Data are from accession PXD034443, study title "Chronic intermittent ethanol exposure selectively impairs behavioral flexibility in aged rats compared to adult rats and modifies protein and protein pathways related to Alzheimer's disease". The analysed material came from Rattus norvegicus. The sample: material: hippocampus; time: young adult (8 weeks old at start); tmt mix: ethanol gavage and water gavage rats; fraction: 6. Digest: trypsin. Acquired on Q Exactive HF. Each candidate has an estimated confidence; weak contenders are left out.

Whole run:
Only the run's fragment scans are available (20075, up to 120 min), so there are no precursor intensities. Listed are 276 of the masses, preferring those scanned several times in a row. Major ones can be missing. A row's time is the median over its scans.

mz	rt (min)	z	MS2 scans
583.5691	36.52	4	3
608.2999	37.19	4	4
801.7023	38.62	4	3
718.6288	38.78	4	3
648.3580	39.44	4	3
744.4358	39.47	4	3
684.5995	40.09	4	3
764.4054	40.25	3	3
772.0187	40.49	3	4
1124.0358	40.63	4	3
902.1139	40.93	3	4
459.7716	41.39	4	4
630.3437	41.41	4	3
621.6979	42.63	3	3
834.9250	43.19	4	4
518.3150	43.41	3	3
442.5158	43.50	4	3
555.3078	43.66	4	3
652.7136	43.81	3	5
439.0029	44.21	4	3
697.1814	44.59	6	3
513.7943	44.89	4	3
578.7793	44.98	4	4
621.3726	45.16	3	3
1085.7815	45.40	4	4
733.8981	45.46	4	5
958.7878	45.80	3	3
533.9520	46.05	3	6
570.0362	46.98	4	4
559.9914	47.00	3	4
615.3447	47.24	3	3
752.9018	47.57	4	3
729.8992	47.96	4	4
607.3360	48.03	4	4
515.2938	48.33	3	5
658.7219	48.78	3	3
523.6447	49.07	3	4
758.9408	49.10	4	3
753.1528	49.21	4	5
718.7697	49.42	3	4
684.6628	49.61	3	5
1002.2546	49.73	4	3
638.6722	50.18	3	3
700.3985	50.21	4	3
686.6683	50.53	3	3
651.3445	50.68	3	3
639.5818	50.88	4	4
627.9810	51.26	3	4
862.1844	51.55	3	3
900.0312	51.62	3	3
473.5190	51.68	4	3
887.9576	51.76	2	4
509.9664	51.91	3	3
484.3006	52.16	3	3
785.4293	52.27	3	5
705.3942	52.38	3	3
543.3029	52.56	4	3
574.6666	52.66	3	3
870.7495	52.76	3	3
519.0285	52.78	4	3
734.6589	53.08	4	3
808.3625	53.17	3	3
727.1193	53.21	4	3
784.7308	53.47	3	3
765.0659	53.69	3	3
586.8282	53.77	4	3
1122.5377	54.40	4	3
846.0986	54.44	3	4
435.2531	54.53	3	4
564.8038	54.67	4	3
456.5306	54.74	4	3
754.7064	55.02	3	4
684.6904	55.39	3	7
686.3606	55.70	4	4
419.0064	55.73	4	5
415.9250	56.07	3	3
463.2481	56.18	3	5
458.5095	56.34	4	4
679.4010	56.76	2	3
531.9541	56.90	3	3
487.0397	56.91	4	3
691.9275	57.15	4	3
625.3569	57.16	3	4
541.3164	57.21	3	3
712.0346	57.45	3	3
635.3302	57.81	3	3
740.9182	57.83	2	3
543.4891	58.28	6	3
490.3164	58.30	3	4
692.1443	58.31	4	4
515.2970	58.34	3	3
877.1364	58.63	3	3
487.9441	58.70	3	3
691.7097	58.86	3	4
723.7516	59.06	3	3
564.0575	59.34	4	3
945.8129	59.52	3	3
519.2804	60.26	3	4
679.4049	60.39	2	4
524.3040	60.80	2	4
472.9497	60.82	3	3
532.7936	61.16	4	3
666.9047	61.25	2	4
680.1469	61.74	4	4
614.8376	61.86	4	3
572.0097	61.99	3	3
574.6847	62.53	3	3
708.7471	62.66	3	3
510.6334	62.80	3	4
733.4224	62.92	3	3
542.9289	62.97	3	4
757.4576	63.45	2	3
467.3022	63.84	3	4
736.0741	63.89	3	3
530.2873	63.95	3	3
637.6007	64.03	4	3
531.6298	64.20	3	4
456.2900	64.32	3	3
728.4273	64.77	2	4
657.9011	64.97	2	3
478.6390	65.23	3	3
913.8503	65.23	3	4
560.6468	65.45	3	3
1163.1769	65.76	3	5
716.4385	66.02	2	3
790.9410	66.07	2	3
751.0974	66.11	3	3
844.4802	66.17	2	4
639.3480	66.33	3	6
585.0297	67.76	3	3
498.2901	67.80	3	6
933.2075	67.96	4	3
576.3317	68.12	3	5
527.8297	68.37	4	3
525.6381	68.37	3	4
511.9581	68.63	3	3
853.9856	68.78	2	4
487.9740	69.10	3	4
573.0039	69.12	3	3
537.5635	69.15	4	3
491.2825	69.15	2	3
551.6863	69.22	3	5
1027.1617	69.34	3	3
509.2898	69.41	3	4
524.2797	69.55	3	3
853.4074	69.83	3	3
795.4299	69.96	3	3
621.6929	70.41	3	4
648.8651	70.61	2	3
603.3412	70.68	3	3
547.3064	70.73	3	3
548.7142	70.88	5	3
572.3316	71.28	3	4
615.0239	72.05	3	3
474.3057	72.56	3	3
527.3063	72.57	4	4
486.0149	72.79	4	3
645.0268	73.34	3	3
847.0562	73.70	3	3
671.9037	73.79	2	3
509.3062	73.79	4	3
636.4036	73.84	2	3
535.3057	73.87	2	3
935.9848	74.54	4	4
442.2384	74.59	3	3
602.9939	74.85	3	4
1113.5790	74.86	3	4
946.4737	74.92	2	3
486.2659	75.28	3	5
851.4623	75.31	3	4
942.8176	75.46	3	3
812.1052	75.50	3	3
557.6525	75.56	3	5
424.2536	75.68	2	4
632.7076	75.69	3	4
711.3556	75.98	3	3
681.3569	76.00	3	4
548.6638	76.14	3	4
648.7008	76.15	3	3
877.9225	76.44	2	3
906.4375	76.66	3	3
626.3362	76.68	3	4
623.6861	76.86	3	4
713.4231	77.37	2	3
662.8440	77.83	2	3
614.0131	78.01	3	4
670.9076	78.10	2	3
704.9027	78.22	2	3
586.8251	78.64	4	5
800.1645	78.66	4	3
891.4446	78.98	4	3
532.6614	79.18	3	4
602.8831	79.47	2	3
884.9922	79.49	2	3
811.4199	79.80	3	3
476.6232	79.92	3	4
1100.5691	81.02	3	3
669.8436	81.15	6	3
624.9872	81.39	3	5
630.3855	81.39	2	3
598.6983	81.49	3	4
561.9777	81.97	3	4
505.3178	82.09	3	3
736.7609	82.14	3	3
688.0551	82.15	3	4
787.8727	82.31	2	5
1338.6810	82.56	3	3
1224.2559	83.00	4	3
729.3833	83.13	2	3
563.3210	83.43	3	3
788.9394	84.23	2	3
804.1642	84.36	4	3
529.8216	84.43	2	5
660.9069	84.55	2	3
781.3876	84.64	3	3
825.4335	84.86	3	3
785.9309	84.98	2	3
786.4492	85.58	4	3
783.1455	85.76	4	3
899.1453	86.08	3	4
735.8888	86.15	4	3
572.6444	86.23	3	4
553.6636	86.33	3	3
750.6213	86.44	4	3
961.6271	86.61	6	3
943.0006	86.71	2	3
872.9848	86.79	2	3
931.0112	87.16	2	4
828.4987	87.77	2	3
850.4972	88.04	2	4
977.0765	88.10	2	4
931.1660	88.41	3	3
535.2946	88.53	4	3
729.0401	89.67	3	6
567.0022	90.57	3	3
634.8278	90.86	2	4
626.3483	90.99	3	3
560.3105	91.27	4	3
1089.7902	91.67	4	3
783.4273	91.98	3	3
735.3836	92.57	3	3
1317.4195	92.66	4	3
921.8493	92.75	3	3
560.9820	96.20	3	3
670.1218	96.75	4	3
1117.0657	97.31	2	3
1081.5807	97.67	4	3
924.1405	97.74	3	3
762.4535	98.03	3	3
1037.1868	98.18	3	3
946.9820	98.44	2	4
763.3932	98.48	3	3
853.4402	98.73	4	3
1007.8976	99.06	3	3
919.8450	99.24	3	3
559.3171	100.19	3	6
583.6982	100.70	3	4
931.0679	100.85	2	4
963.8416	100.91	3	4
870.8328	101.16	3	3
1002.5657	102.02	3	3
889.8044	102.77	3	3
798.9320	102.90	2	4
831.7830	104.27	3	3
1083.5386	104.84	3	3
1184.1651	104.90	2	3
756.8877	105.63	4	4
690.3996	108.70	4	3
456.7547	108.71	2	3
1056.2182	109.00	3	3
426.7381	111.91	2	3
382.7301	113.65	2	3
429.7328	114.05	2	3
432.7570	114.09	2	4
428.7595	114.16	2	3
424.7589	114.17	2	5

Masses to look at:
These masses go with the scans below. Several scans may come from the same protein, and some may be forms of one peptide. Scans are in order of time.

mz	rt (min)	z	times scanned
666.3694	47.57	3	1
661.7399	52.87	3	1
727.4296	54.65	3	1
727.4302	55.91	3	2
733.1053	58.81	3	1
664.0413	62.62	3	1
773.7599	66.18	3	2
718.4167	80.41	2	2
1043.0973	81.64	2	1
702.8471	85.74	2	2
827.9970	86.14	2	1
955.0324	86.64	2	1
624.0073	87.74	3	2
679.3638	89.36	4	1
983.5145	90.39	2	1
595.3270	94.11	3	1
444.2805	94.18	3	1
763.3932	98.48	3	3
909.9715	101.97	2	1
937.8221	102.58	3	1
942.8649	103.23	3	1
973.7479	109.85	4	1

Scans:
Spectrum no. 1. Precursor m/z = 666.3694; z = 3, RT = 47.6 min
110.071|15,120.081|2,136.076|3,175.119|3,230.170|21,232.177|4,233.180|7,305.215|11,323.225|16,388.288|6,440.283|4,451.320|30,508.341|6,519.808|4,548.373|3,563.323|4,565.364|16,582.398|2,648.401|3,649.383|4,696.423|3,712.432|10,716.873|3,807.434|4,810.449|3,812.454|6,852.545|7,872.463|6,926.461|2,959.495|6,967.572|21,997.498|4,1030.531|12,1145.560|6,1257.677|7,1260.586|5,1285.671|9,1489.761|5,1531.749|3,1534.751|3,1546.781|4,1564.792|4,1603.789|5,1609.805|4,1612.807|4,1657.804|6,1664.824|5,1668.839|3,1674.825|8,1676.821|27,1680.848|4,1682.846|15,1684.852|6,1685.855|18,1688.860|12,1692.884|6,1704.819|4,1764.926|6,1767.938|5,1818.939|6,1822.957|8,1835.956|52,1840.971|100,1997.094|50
Best match: (+304.21)-K(+304.21)DDASC(+57.02)FGGK(+304.21)
Conf.: 0.99
Not ruled out: -
What each peak is:
451.320,y1
508.341,y2
565.364,y3
712.432,y4
872.463,y5
959.495,y6
1030.531,y7
1145.560,y8
1260.586,y9
852.545,b2
967.572,b3
519.808,b4++
563.323,b5++
1285.671,b6
716.873,b7++
1489.761,b8
1546.781,b9
1257.677,a6
1997.094,p
120.081,immonium F
305.215,whole tag

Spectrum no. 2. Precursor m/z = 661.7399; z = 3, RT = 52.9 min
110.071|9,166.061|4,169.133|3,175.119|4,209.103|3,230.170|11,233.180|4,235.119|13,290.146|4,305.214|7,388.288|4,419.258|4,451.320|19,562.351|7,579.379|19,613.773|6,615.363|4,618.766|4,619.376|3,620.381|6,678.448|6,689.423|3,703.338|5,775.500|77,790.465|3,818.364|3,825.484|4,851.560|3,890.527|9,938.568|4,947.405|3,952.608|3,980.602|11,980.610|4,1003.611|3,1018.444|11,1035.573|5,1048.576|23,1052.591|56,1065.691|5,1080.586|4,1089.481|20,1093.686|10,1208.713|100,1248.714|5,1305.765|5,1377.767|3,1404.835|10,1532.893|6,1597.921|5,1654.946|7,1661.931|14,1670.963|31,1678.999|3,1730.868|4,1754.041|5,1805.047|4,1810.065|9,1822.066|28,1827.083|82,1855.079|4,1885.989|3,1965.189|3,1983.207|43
Best match: (+304.21)-NK(+304.21)ELDPVQK(+304.21)
Conf.: 0.99
Not ruled out: -
What each peak is:
451.320,y1
579.379,y2
678.448,y3
775.500,y4
890.527,y5
1003.611,y6
419.258,b1
851.560,b2
980.602,b3
1093.686,b4
1208.713,b5
1305.765,b6
1404.835,b7
1532.893,b8
562.351,y2-NH3
952.608,a3
1065.691,a4
1983.207,p
790.465,internal-K(+304.21)ELD
305.214,whole tag

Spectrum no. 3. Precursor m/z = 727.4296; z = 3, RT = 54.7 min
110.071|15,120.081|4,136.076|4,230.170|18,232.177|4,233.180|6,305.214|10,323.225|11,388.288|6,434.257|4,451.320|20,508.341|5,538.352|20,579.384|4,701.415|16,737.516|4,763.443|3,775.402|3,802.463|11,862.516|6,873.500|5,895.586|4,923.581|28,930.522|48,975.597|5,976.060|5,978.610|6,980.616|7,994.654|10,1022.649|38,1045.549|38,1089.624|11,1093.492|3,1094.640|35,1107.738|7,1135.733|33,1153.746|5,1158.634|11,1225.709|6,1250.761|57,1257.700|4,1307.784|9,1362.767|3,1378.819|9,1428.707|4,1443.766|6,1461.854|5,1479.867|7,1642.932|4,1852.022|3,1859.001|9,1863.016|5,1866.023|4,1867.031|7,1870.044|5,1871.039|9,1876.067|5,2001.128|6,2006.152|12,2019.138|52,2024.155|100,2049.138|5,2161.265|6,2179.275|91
Best match: (+304.21)-K(+304.21)GEVIN(+0.98)GATYSK(+304.21)
Conf.: 0.99
Not ruled out: -
What each peak is:
451.320,y1
538.352,y2
701.415,y3
802.463,y4
873.500,y5
930.522,y6
1045.549,y7
1158.634,y8
1257.700,y9
1443.766,y11
737.516,b1
923.581,b3
1022.649,b4
1135.733,b5
1250.761,b6
1307.784,b7
1378.819,b8
1479.867,b9
1642.932,b10
1461.854,b9-H2O
895.586,a3
994.654,a4
1107.738,a5
136.076,immonium Y
305.214,whole tag

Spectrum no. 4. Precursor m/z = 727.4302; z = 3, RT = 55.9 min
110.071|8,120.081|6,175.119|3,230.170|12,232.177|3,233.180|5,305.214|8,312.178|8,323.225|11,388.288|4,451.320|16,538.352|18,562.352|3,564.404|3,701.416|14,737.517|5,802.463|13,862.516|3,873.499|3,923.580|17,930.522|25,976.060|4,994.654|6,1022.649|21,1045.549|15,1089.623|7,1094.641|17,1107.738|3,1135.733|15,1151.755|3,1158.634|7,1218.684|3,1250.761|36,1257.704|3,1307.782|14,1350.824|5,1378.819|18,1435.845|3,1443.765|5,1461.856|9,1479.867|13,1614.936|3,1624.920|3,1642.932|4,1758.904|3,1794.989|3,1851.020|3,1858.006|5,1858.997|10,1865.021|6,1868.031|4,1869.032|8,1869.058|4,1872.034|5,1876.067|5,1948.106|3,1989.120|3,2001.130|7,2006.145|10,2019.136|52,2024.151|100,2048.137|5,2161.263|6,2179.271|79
Same precursor as scan 3. Shared peaks include that scan's y3, y4, y5, y6, y7, y8, y9 and y11.
Best match: (+304.21)-K(+304.21)GEVIN(+0.98)GATYSK(+304.21)
Conf.: 0.99
Not ruled out: -
What each peak is:
451.320,y1
538.352,y2
701.416,y3
802.463,y4
873.499,y5
930.522,y6
1045.549,y7
1158.634,y8
1257.704,y9
1443.765,y11
737.517,b1
923.580,b3
1022.649,b4
1135.733,b5
1250.761,b6
1307.782,b7
1378.819,b8
1479.867,b9
1642.932,b10
1461.856,b9-H2O
1624.920,b10-H2O
994.654,a4
1107.738,a5
1350.824,a8
1614.936,a10
305.214,whole tag

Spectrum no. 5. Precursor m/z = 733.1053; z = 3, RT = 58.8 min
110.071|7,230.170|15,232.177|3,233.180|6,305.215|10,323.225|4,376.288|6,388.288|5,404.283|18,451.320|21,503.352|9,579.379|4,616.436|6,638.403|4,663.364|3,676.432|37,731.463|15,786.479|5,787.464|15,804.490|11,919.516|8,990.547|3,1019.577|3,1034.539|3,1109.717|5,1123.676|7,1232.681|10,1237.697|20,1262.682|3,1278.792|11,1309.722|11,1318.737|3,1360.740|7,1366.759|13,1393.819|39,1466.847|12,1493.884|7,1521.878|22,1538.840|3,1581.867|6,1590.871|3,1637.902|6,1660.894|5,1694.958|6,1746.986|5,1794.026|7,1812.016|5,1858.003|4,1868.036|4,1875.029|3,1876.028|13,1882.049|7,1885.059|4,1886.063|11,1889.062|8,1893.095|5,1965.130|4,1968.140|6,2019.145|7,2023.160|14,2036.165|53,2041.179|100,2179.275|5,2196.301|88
Best match: (+304.21)-VVLDK(+304.21)DDQPQK(+304.21)
Conf.: 0.99
Not ruled out: -
What each peak is:
451.320,y1
579.379,y2
676.432,y3
804.490,y4
919.516,y5
1034.539,y6
1466.847,y7
1581.867,y8
1694.958,y9
1794.026,y10
404.283,b1
503.352,b2
616.436,b3
731.463,b4
1278.792,b6
1393.819,b7
1521.878,b8
1746.986,b10
786.479,y4-H2O
787.464,y4-NH3
376.288,a1
1493.884,a8
663.364,internal-DK(+304.21)D
305.215,whole tag

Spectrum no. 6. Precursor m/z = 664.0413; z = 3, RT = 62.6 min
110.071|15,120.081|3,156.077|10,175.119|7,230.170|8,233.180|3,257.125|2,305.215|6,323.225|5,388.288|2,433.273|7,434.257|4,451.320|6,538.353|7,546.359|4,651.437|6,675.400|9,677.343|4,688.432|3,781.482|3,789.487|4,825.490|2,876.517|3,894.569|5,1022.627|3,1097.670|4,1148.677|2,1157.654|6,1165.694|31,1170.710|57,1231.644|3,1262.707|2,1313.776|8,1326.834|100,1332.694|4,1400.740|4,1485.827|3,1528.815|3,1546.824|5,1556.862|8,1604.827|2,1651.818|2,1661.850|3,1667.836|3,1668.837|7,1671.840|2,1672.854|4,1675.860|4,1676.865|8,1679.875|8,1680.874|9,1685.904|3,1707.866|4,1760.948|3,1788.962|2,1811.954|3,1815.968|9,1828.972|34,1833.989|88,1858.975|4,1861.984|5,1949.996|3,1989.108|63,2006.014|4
Best match: unassigned

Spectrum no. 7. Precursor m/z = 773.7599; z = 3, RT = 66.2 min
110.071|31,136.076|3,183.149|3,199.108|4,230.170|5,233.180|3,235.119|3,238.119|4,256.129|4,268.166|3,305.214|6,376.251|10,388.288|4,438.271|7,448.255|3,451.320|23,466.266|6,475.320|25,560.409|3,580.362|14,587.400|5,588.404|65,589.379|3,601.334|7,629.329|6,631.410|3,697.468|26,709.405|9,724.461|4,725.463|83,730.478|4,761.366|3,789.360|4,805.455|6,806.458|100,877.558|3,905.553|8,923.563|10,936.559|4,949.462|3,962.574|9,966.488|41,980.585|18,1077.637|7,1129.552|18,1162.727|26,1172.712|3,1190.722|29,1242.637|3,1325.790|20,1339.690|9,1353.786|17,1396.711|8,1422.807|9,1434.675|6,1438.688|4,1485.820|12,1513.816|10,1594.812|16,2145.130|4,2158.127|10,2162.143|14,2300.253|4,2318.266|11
Best match: (+304.21)-AVLHPTGPLYC(+57.02)PEEK(+304.21)
Conf.: 0.99
Not ruled out: -
What each peak is:
451.320,y1
580.362,y2
709.405,y3
806.458,y4
966.488,y5
1129.552,y6
1242.637,y7
1339.690,y8
1396.711,y9
1594.812,y11
376.251,b1
475.320,b2
588.404,b3
725.463,b4
923.563,b6
980.585,b7
1077.637,b8
1190.722,b9
1353.786,b10
1513.816,b11
949.462,y5-NH3
905.553,b6-H2O
962.574,b7-H2O
1172.712,b9-H2O
560.409,a3
697.468,a4
1162.727,a9
1325.790,a10
1485.820,a11
199.108,internal-PT
235.119,internal-HP
238.119,internal-PTG-H2O
256.129,internal-PTG
268.166,internal-GPL
466.266,internal-PTGPL
629.329,internal-PTGPLY
110.071,immonium H
136.076,immonium Y
305.214,whole tag

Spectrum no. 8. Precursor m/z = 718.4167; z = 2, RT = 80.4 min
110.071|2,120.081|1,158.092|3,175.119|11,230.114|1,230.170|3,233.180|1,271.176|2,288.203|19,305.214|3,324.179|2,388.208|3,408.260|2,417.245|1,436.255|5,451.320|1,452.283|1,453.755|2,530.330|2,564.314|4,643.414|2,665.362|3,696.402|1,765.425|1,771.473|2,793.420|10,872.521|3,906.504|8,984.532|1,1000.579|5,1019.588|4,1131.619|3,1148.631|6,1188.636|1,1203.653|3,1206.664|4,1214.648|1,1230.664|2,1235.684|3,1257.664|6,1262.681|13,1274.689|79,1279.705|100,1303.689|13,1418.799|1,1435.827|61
Best match: (+304.21)-MQTQLLELR
Conf.: 0.99
Not ruled out: -
What each peak is:
175.119,y1
288.203,y2
417.245,y3
530.330,y4
643.414,y5
771.473,y6
872.521,y7
1000.579,y8
436.255,b1
564.314,b2
665.362,b3
793.420,b4
906.504,b5
1019.588,b6
1148.631,b7
158.092,y1-NH3
271.176,y2-NH3
408.260,a1
765.425,a4
1435.827,p
305.214,whole tag

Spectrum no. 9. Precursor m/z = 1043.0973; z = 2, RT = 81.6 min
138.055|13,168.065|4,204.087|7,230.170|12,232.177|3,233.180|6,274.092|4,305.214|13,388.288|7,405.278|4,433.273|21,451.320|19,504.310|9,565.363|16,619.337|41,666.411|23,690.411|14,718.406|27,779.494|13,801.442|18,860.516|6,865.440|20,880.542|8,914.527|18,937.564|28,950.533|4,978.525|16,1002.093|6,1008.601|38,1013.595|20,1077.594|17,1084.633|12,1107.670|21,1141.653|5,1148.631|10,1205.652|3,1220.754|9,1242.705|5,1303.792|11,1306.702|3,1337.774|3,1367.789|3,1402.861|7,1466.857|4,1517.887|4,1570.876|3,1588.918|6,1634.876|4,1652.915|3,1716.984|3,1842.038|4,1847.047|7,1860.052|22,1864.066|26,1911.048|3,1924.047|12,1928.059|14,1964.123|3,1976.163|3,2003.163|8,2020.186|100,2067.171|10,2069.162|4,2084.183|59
Best match: (+304.21)-QADVM(+15.99)IVAGTLTNK(+304.21)
Conf.: 0.99
Not ruled out: -
What each peak is:
451.320,y1
565.363,y2
666.411,y3
779.494,y4
880.542,y5
937.564,y6
1008.601,y7
1107.670,y8
1220.754,y9
1367.789,y10
1466.857,y11
1652.915,y13
433.273,b1
504.310,b2
619.337,b3
718.406,b4
865.440,b5
978.525,b6
1077.594,b7
1148.631,b8
1205.652,b9
1306.702,b10
1634.876,b13
1303.792,y10-CH4SO
1402.861,y11-CH4SO
1517.887,y12-CH4SO
1588.918,y13-CH4SO
801.442,b5-CH4SO
914.527,b6-CH4SO
1013.595,b7-CH4SO
1084.633,b8-CH4SO
1141.653,b9-CH4SO
1242.705,b10-CH4SO
1570.876,b13-CH4SO
405.278,a1
690.411,a4
950.533,a6
305.214,whole tag

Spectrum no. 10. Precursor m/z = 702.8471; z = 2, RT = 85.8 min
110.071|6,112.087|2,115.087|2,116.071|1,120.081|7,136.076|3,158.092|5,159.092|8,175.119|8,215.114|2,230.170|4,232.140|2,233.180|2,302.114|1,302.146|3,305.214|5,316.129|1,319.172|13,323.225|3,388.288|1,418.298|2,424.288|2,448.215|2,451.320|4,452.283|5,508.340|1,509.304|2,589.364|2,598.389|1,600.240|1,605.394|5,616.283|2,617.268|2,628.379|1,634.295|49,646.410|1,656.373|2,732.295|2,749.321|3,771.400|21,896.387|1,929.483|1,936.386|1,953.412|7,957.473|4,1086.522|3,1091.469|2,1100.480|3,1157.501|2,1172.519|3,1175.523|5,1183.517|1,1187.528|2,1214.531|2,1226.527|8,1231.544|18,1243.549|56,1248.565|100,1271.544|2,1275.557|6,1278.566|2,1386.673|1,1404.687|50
Best match: (+304.21)-FGFDWESGR
Conf.: 0.99
Not ruled out: -
What each peak is:
175.119,y1
232.140,y2
319.172,y3
448.215,y4
634.295,y5
749.321,y6
896.387,y7
953.412,y8
452.283,b1
509.304,b2
656.373,b3
771.400,b4
957.473,b5
1086.522,b6
158.092,y1-NH3
215.114,y2-NH3
302.146,y3-NH3
616.283,y5-H2O
617.268,y5-NH3
732.295,y6-NH3
936.386,y8-NH3
424.288,a1
628.379,a3
929.483,a5
1404.687,p
112.087,immonium R-NH3
120.081,immonium F
159.092,immonium W
305.214,whole tag

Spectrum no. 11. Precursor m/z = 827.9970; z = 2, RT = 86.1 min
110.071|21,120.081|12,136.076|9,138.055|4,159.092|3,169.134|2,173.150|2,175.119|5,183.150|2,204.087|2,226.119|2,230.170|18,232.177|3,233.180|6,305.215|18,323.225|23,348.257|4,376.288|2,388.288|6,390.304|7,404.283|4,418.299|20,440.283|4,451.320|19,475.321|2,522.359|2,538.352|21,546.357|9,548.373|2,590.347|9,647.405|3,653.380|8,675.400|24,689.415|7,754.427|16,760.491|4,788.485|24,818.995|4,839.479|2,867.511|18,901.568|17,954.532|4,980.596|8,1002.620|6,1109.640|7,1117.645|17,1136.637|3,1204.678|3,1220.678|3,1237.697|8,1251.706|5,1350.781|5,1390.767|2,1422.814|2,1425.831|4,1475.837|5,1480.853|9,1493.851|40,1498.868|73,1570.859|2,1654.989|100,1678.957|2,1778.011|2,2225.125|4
Best match: (+304.21)-LQEILTN(+0.98)SK(+304.21)
Conf.: 0.99
Not ruled out: -
What each peak is:
451.320,y1
538.352,y2
653.380,y3
754.427,y4
867.511,y5
980.596,y6
1109.640,y7
1237.697,y8
418.299,b1
546.357,b2
675.400,b3
788.485,b4
901.568,b5
1002.620,b6
1117.645,b7
1204.678,b8
1220.678,y8-NH3
390.304,a1
647.405,a3
760.491,a4
818.995,p-H2O++
1654.989,p
305.215,whole tag

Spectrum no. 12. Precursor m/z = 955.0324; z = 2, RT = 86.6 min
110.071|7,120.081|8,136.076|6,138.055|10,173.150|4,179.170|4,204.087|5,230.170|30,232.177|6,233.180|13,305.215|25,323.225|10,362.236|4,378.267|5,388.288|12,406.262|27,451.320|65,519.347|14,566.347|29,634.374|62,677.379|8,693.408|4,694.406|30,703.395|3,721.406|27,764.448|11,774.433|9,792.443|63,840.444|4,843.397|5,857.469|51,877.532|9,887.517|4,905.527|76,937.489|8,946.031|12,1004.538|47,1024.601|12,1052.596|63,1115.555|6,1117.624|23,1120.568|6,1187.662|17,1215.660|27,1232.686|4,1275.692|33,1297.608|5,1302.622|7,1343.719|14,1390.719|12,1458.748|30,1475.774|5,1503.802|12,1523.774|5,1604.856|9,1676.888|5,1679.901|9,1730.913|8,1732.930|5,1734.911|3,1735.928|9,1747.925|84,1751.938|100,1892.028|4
Best match: (+304.21)-TLDSALFYQDK(+304.21)
Conf.: 0.99
Not ruled out: -
What each peak is:
451.320,y1
566.347,y2
694.406,y3
857.469,y4
1004.538,y5
1117.624,y6
1275.692,y8
1390.719,y9
1503.802,y10
406.262,b1
519.347,b2
634.374,b3
721.406,b4
792.443,b5
905.527,b6
1052.596,b7
1215.660,b8
1343.719,b9
1458.748,b10
677.379,y3-NH3
840.444,y4-NH3
703.395,b4-H2O
774.433,b5-H2O
887.517,b6-H2O
378.267,a1
693.408,a4
764.448,a5
877.532,a6
1024.601,a7
1187.662,a8
946.031,p-H2O++
120.081,immonium F
136.076,immonium Y
305.215,whole tag

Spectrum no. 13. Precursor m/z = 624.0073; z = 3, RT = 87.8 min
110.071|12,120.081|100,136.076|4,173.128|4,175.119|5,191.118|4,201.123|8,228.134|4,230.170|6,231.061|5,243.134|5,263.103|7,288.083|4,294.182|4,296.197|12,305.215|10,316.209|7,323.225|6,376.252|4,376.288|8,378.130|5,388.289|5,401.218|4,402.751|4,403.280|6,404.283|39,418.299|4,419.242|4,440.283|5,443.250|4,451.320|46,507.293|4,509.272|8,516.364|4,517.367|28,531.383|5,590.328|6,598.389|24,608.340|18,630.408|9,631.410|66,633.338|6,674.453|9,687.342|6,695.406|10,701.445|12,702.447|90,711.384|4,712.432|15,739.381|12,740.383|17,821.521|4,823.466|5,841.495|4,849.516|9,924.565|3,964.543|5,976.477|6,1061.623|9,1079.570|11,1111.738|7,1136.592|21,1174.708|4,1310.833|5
Best match: no peptide assigned

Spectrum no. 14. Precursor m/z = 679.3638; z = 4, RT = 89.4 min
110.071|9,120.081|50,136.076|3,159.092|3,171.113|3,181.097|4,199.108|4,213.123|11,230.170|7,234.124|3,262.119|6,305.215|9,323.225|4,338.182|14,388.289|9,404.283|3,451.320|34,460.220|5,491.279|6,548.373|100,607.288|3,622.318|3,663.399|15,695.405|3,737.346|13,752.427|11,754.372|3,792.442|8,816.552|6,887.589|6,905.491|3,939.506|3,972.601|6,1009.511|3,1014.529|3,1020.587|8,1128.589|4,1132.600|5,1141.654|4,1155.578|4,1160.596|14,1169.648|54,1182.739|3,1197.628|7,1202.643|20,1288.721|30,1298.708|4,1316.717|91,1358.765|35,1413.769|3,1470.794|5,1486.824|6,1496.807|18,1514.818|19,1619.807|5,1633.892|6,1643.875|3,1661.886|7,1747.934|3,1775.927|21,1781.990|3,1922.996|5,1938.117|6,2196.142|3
Best match: (+304.21)-GEMDK(+304.21)FPTFNFEDPK(+304.21)
Conf.: 0.99
Not ruled out: -
What each peak is:
451.320,y1
548.373,y2
663.399,y3
792.442,y4
939.506,y5
491.279,b2
622.318,b3
737.346,b4
1169.648,b5
1316.717,b6
1413.769,b7
1514.818,b8
1661.886,b9
1775.927,b10
1922.996,b11
1298.708,b6-H2O
1496.807,b8-H2O
1643.875,b9-H2O
1141.654,a5
1288.721,a6
1486.824,a8
1633.892,a9
1747.934,a10
171.113,internal-PT-CO
181.097,internal-PT-H2O
199.108,internal-PT
234.124,internal-FN-CO
262.119,internal-FN
460.220,internal-PTFN
607.288,internal-PTFNF
695.405,internal-DK(+304.21)F
120.081,immonium F
305.215,whole tag

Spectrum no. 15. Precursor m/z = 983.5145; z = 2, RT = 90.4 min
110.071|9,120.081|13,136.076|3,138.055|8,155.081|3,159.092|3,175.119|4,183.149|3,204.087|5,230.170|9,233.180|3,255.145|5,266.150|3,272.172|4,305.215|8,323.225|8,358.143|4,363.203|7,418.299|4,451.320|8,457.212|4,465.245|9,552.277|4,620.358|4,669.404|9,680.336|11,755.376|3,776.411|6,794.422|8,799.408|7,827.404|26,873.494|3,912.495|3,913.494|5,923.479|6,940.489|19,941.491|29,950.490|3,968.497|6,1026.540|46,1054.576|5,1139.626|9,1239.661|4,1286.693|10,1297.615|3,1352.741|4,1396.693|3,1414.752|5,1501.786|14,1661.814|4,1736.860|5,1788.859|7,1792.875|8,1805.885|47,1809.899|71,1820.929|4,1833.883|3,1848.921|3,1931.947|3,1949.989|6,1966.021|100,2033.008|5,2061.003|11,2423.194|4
Best match: (+304.21)-C(+57.02)SQFIPMEVINAPR
Conf.: 0.99
Not ruled out: -
What each peak is:
175.119,y1
272.172,y2
669.404,y6
1026.540,y9
1139.626,y10
1286.693,y11
1414.752,y12
1501.786,y13
465.245,b1
552.277,b2
680.336,b3
827.404,b4
940.489,b5
1297.615,b8
1396.693,b9
255.145,y2-NH3
799.408,a4
912.495,a5
1966.021,p
358.143,internal-PME
457.212,internal-PMEV
120.081,immonium F
305.215,whole tag

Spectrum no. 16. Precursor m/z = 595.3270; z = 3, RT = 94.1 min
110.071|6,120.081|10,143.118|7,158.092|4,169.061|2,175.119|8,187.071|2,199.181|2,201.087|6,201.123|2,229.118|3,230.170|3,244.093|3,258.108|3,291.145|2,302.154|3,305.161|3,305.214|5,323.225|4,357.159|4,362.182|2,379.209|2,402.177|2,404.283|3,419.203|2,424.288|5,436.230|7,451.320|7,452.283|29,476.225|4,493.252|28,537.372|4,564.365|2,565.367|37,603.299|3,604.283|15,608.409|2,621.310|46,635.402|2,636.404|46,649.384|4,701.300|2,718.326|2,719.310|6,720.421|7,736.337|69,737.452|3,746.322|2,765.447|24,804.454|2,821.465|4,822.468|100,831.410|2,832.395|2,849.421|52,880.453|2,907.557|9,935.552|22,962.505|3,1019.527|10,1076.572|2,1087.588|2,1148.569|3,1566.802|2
Best match: (+304.21)-FIAEGIIDQGGGFR
Conf.: 0.99
Not ruled out: -
What each peak is:
175.119,y1
379.209,y3
436.230,y4
493.252,y5
621.310,y6
736.337,y7
849.421,y8
962.505,y9
1019.527,y10
1148.569,y11
452.283,b1
565.367,b2
636.404,b3
765.447,b4
822.468,b5
935.552,b6
158.092,y1-NH3
305.161,y2-NH3
362.182,y3-NH3
419.203,y4-NH3
476.225,y5-NH3
604.283,y6-NH3
718.326,y7-H2O
719.310,y7-NH3
831.410,y8-H2O
832.395,y8-NH3
804.454,b5-H2O
424.288,a1
537.372,a2
608.409,a3
737.452,a4
907.557,a6
169.061,internal-EG-H2O
187.071,internal-EG
201.087,internal-AE
201.123,internal-ID-CO
229.118,internal-ID
244.093,internal-DQ
258.108,internal-AEG
120.081,immonium F
305.214,whole tag

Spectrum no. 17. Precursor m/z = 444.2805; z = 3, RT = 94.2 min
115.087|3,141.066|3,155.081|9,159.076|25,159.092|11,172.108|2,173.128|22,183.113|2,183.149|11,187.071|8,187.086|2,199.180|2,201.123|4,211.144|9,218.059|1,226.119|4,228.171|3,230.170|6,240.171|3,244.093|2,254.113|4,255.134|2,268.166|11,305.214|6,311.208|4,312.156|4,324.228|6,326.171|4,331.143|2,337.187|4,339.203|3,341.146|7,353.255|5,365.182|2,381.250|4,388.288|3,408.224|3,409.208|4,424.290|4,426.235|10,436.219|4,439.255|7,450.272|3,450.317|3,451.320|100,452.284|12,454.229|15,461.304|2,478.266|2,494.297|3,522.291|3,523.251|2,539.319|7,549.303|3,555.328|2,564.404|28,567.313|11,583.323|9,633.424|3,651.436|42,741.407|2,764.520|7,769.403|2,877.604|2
Best match: DAGPLLISLK(+304.21)
Conf.: 0.99
Not ruled out: -
What each peak is:
451.320,y1
564.404,y2
651.436,y3
764.520,y4
877.604,y5
187.071,b2
244.093,b3
341.146,b4
454.229,b5
567.313,b6
633.424,y3-H2O
436.219,b5-H2O
549.303,b6-H2O
159.076,a2
426.235,a5
539.319,a6
155.081,internal-GP
173.128,internal-IS-CO
183.113,internal-IS-H2O
183.149,internal-PL-CO
201.123,internal-IS
211.144,internal-PL
226.119,internal-AGP
268.166,internal-GPL
324.228,internal-PLL
339.203,internal-AGPL
381.250,internal-GPLL
305.214,whole tag

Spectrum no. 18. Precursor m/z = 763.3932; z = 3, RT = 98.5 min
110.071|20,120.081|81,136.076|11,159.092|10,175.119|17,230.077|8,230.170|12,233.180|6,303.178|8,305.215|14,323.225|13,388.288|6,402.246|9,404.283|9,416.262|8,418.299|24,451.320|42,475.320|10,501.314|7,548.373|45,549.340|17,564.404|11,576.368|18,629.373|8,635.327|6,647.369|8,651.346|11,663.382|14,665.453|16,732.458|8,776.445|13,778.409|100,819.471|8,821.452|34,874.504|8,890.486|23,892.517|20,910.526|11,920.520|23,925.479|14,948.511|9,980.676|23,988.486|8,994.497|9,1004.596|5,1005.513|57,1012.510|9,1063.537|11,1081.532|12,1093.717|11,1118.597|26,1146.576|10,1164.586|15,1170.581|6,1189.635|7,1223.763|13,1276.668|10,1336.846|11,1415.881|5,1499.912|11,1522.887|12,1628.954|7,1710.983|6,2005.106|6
Best match: (+304.21)-LMNDFSSALN(+0.98)NFQVVQR
Conf.: 0.95
Not ruled out: -
What each peak is:
175.119,y1
303.178,y2
402.246,y3
501.314,y4
629.373,y5
776.445,y6
890.486,y7
1005.513,y8
1118.597,y9
1189.635,y10
1276.668,y11
418.299,b1
549.340,b2
663.382,b3
778.409,b4
925.479,b5
1012.510,b6
1170.581,b8
988.486,y8-NH3
994.497,b6-H2O
1081.532,b7-H2O
230.077,internal-ND
120.081,immonium F
305.215,whole tag

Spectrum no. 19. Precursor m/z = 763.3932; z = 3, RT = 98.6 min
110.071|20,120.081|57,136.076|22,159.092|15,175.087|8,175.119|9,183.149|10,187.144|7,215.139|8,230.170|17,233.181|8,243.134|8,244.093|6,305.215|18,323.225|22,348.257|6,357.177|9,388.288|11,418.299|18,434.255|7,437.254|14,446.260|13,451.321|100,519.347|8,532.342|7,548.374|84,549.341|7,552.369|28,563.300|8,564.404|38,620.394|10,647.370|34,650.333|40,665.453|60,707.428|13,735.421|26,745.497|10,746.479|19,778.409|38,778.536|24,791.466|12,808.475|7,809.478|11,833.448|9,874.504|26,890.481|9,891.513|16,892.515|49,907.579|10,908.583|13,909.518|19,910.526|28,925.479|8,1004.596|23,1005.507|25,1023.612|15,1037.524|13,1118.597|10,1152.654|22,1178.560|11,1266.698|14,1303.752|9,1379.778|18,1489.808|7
The same precursor as scan 18 and at about the same time. The peaks in common include scan 18's b1, b2, b4, b5, y1, y7, y8 and y9.
Best match: (+304.21)-LMNDFSSALN(+0.98)NFQVVQR
Conf.: 0.80
Not ruled out: -
What each peak is:
175.119,y1
890.481,y7
1005.507,y8
1118.597,y9
418.299,b1
549.341,b2
778.409,b4
925.479,b5
120.081,immonium F
305.215,whole tag

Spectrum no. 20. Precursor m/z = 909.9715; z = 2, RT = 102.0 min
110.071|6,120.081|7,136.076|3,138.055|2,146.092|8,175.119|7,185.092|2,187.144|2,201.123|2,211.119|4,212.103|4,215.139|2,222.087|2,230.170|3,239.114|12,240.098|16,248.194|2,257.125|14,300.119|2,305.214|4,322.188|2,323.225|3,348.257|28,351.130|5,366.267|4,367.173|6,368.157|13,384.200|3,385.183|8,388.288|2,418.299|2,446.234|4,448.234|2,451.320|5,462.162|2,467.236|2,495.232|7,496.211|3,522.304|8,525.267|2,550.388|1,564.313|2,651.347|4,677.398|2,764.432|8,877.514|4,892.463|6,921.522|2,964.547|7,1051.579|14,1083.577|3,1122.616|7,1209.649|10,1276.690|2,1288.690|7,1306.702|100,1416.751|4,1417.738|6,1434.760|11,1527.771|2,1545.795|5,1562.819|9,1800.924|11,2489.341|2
Best match: QQQQPSASSILESLFR
Conf.: 0.99
Not ruled out: -
What each peak is:
175.119,y1
322.188,y2
522.304,y4
651.347,y5
764.432,y6
877.514,y7
964.547,y8
1051.579,y9
1122.616,y10
1209.649,y11
1306.702,y12
1434.760,y13
1562.819,y14
257.125,b2
385.183,b3
1288.690,y12-H2O
1416.751,y13-H2O
1417.738,y13-NH3
1545.795,y14-NH3
239.114,b2-H2O
240.098,b2-NH3
367.173,b3-H2O
368.157,b3-NH3
495.232,b4-H2O
496.211,b4-NH3
185.092,internal-PS
201.123,internal-SI
120.081,immonium F

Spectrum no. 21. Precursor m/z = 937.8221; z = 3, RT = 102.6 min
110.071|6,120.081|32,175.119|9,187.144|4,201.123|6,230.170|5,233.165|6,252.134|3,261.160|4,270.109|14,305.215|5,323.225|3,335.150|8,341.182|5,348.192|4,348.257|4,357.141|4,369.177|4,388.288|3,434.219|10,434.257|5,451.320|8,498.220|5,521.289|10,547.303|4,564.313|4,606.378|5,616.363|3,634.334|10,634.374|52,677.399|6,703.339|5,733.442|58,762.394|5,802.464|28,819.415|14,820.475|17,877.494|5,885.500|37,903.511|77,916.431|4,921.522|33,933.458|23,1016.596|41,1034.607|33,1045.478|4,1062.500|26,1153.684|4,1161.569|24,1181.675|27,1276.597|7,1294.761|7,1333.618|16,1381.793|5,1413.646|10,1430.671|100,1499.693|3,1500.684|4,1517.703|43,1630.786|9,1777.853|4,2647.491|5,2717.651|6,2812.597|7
Best match: (+304.21)-ESIVSTLFISPGDVENGQSIVC(+57.02)R
Conf.: 0.99
Not ruled out: -
What each peak is:
175.119,y1
335.150,y2
434.219,y3
547.303,y4
634.334,y5
762.394,y6
819.415,y7
933.458,y8
1062.500,y9
1161.569,y10
1276.597,y11
1333.618,y12
1430.671,y13
1517.703,y14
1630.786,y15
1777.853,y16
434.257,b1
521.289,b2
634.374,b3
733.442,b4
820.475,b5
921.522,b6
1034.607,b7
1181.675,b8
1294.761,b9
1381.793,b10
916.431,y8-NH3
1045.478,y9-NH3
1413.646,y13-NH3
1499.693,y14-H2O
1500.684,y14-NH3
616.363,b3-H2O
802.464,b5-H2O
903.511,b6-H2O
1016.596,b7-H2O
606.378,a3
1153.684,a8
201.123,internal-SI
233.165,internal-LF-CO
261.160,internal-LF
270.109,internal-PGD
348.192,internal-FIS
357.141,internal-SPGD
369.177,internal-PGDV
498.220,internal-PGDVE
120.081,immonium F
305.215,whole tag

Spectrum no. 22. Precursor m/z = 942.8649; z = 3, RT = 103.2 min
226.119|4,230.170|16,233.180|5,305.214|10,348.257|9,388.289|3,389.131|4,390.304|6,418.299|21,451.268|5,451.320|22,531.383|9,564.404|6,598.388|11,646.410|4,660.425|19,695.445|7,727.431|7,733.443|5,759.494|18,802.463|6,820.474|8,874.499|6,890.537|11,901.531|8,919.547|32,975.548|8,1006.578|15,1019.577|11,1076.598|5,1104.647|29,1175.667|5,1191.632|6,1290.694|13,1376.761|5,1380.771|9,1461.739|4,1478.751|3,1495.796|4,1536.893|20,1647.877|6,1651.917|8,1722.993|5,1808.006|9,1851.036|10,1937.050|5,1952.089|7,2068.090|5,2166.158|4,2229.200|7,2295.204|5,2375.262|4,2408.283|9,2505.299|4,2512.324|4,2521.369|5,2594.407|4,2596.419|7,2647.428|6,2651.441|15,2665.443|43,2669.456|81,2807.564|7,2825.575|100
Best match: (+304.21)-LLEVMEGVDK(+304.21)ETFEFK(+304.21)
Conf.: 0.99
Not ruled out: -
What each peak is:
451.320,y1
598.388,y2
727.431,y3
874.499,y4
975.548,y5
1536.893,y7
1651.917,y8
1808.006,y10
1937.050,y11
2068.090,y12
418.299,b1
531.383,b2
660.425,b3
759.494,b4
890.537,b5
1019.577,b6
1076.598,b7
1175.667,b8
1290.694,b9
1722.993,b10
2229.200,b14
390.304,a1
305.214,whole tag

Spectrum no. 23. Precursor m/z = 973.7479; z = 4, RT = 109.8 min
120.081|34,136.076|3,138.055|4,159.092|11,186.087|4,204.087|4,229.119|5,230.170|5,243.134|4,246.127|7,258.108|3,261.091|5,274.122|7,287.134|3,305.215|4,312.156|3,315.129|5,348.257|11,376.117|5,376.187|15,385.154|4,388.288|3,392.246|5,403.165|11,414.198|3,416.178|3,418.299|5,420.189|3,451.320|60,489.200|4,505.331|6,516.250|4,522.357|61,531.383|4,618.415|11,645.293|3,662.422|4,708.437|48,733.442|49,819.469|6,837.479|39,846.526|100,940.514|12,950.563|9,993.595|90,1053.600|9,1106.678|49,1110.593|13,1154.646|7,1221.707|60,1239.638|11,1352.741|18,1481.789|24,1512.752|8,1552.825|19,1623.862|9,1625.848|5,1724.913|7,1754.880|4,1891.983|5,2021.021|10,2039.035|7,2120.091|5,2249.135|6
Best match: (+304.21)-SLLDLFLDMEAATGQEVELC(+57.02)LEC(+57.02)IEWAK(+304.21)
Conf.: 0.99
Not ruled out: -
What each peak is:
451.320,y1
522.357,y2
708.437,y3
837.479,y4
950.563,y5
1110.593,y6
1239.638,y7
1512.752,y9
1625.848,y10
1754.880,y11
392.246,b1
505.331,b2
618.415,b3
733.442,b4
846.526,b5
993.595,b6
1106.678,b7
1221.707,b8
1352.741,b9
1481.789,b10
1552.825,b11
1623.862,b12
1724.913,b13
2039.035,b16
819.469,y4-H2O
1891.983,b15-H2O
2021.021,b16-H2O
2120.091,b17-H2O
2249.135,b18-H2O
186.087,internal-GQ
229.119,internal-LD
243.134,internal-EL
246.127,internal-LC(+57.02)-CO
258.108,internal-QE
261.091,internal-ME
274.122,internal-LC(+57.02)
287.134,internal-TGQ
315.129,internal-GQE
376.117,internal-DME
376.187,internal-DLF
385.154,internal-ELC(+57.02)-H2O
403.165,internal-ELC(+57.02)
414.198,internal-GQEV
416.178,internal-TGQE
489.200,internal-LDME
516.250,internal-ELC(+57.02)L
120.081,immonium F
159.092,immonium W
305.215,whole tag

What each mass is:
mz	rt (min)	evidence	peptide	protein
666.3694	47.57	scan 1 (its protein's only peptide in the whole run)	(+304.21)-K(+304.21)DDASC(+57.02)FGGK(+304.21)	Arvcf (rests on one peptide)
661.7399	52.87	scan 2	(+304.21)-NK(+304.21)ELDPVQK(+304.21)	Atp5pf
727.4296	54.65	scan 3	(+304.21)-K(+304.21)GEVIN(+0.98)GATYSK(+304.21)	Kirrel3
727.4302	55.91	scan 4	(+304.21)-K(+304.21)GEVIN(+0.98)GATYSK(+304.21)	Kirrel3
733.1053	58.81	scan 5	(+304.21)-VVLDK(+304.21)DDQPQK(+304.21)	Acot11
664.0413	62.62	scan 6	no label	-
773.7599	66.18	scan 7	(+304.21)-AVLHPTGPLYC(+57.02)PEEK(+304.21)	Rhot1
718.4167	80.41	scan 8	(+304.21)-MQTQLLELR	Gripap1
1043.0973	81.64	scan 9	(+304.21)-QADVM(+15.99)IVAGTLTNK(+304.21)	Ndufs7
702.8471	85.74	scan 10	(+304.21)-FGFDWESGR	Usp24
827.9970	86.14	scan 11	(+304.21)-LQEILTN(+0.98)SK(+304.21)	Gripap1
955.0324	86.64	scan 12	(+304.21)-TLDSALFYQDK(+304.21)	Usp24
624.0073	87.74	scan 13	no label	-
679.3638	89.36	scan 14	(+304.21)-GEMDK(+304.21)FPTFNFEDPK(+304.21)	Atp5pf
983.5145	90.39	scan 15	(+304.21)-C(+57.02)SQFIPMEVINAPR	Aldh1l1
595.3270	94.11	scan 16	(+304.21)-FIAEGIIDQGGGFR	Hectd3
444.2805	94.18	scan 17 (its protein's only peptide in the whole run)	DAGPLLISLK(+304.21)	Coro1a (rests on one peptide)
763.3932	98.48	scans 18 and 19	(+304.21)-LMNDFSSALN(+0.98)NFQVVQR	Stx12
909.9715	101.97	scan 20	QQQQPSASSILESLFR	Usp24
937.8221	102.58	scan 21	(+304.21)-ESIVSTLFISPGDVENGQSIVC(+57.02)R	Kirrel3
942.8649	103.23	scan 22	(+304.21)-LLEVMEGVDK(+304.21)ETFEFK(+304.21)	Hectd3
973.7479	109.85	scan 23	(+304.21)-SLLDLFLDMEAATGQEVELC(+57.02)LEC(+57.02)IEWAK(+304.21)	Psmd11

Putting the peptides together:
- Scans 2 and 14: 2 peptides of ATP synthase peripheral stalk subunit F6, mitochondrial (Atp5pf, P21571). These scans cover residues 33-41 and 85-99 of its 108 residues.
- Scans 3, 4 and 21: 2 peptides of Kirre like nephrin family adhesion molecule 3 (Kirrel3, A0A8I5ZQV3). These scans cover residues 186-197 and 206-228 of its 803 residues.
- Scans 8 and 11: 2 peptides of GRIP1-associated protein 1 (Gripap1, Q9JHZ4). These scans cover residues 13-21 and 628-636 of its 837 residues.
- Scans 10, 12 and 20: 3 peptides of ubiquitinyl hydrolase 1 (Usp24, A0A8I6A2B7). These scans cover residues 1165-1180, 1905-1913 and 2262-2272 of its 2637 residues.
- Scans 16 and 22: 2 peptides of E3 ubiquitin-protein ligase HECTD3 (Hectd3, F1LVZ9). These scans cover residues 532-545 and 648-663 of its 861 residues.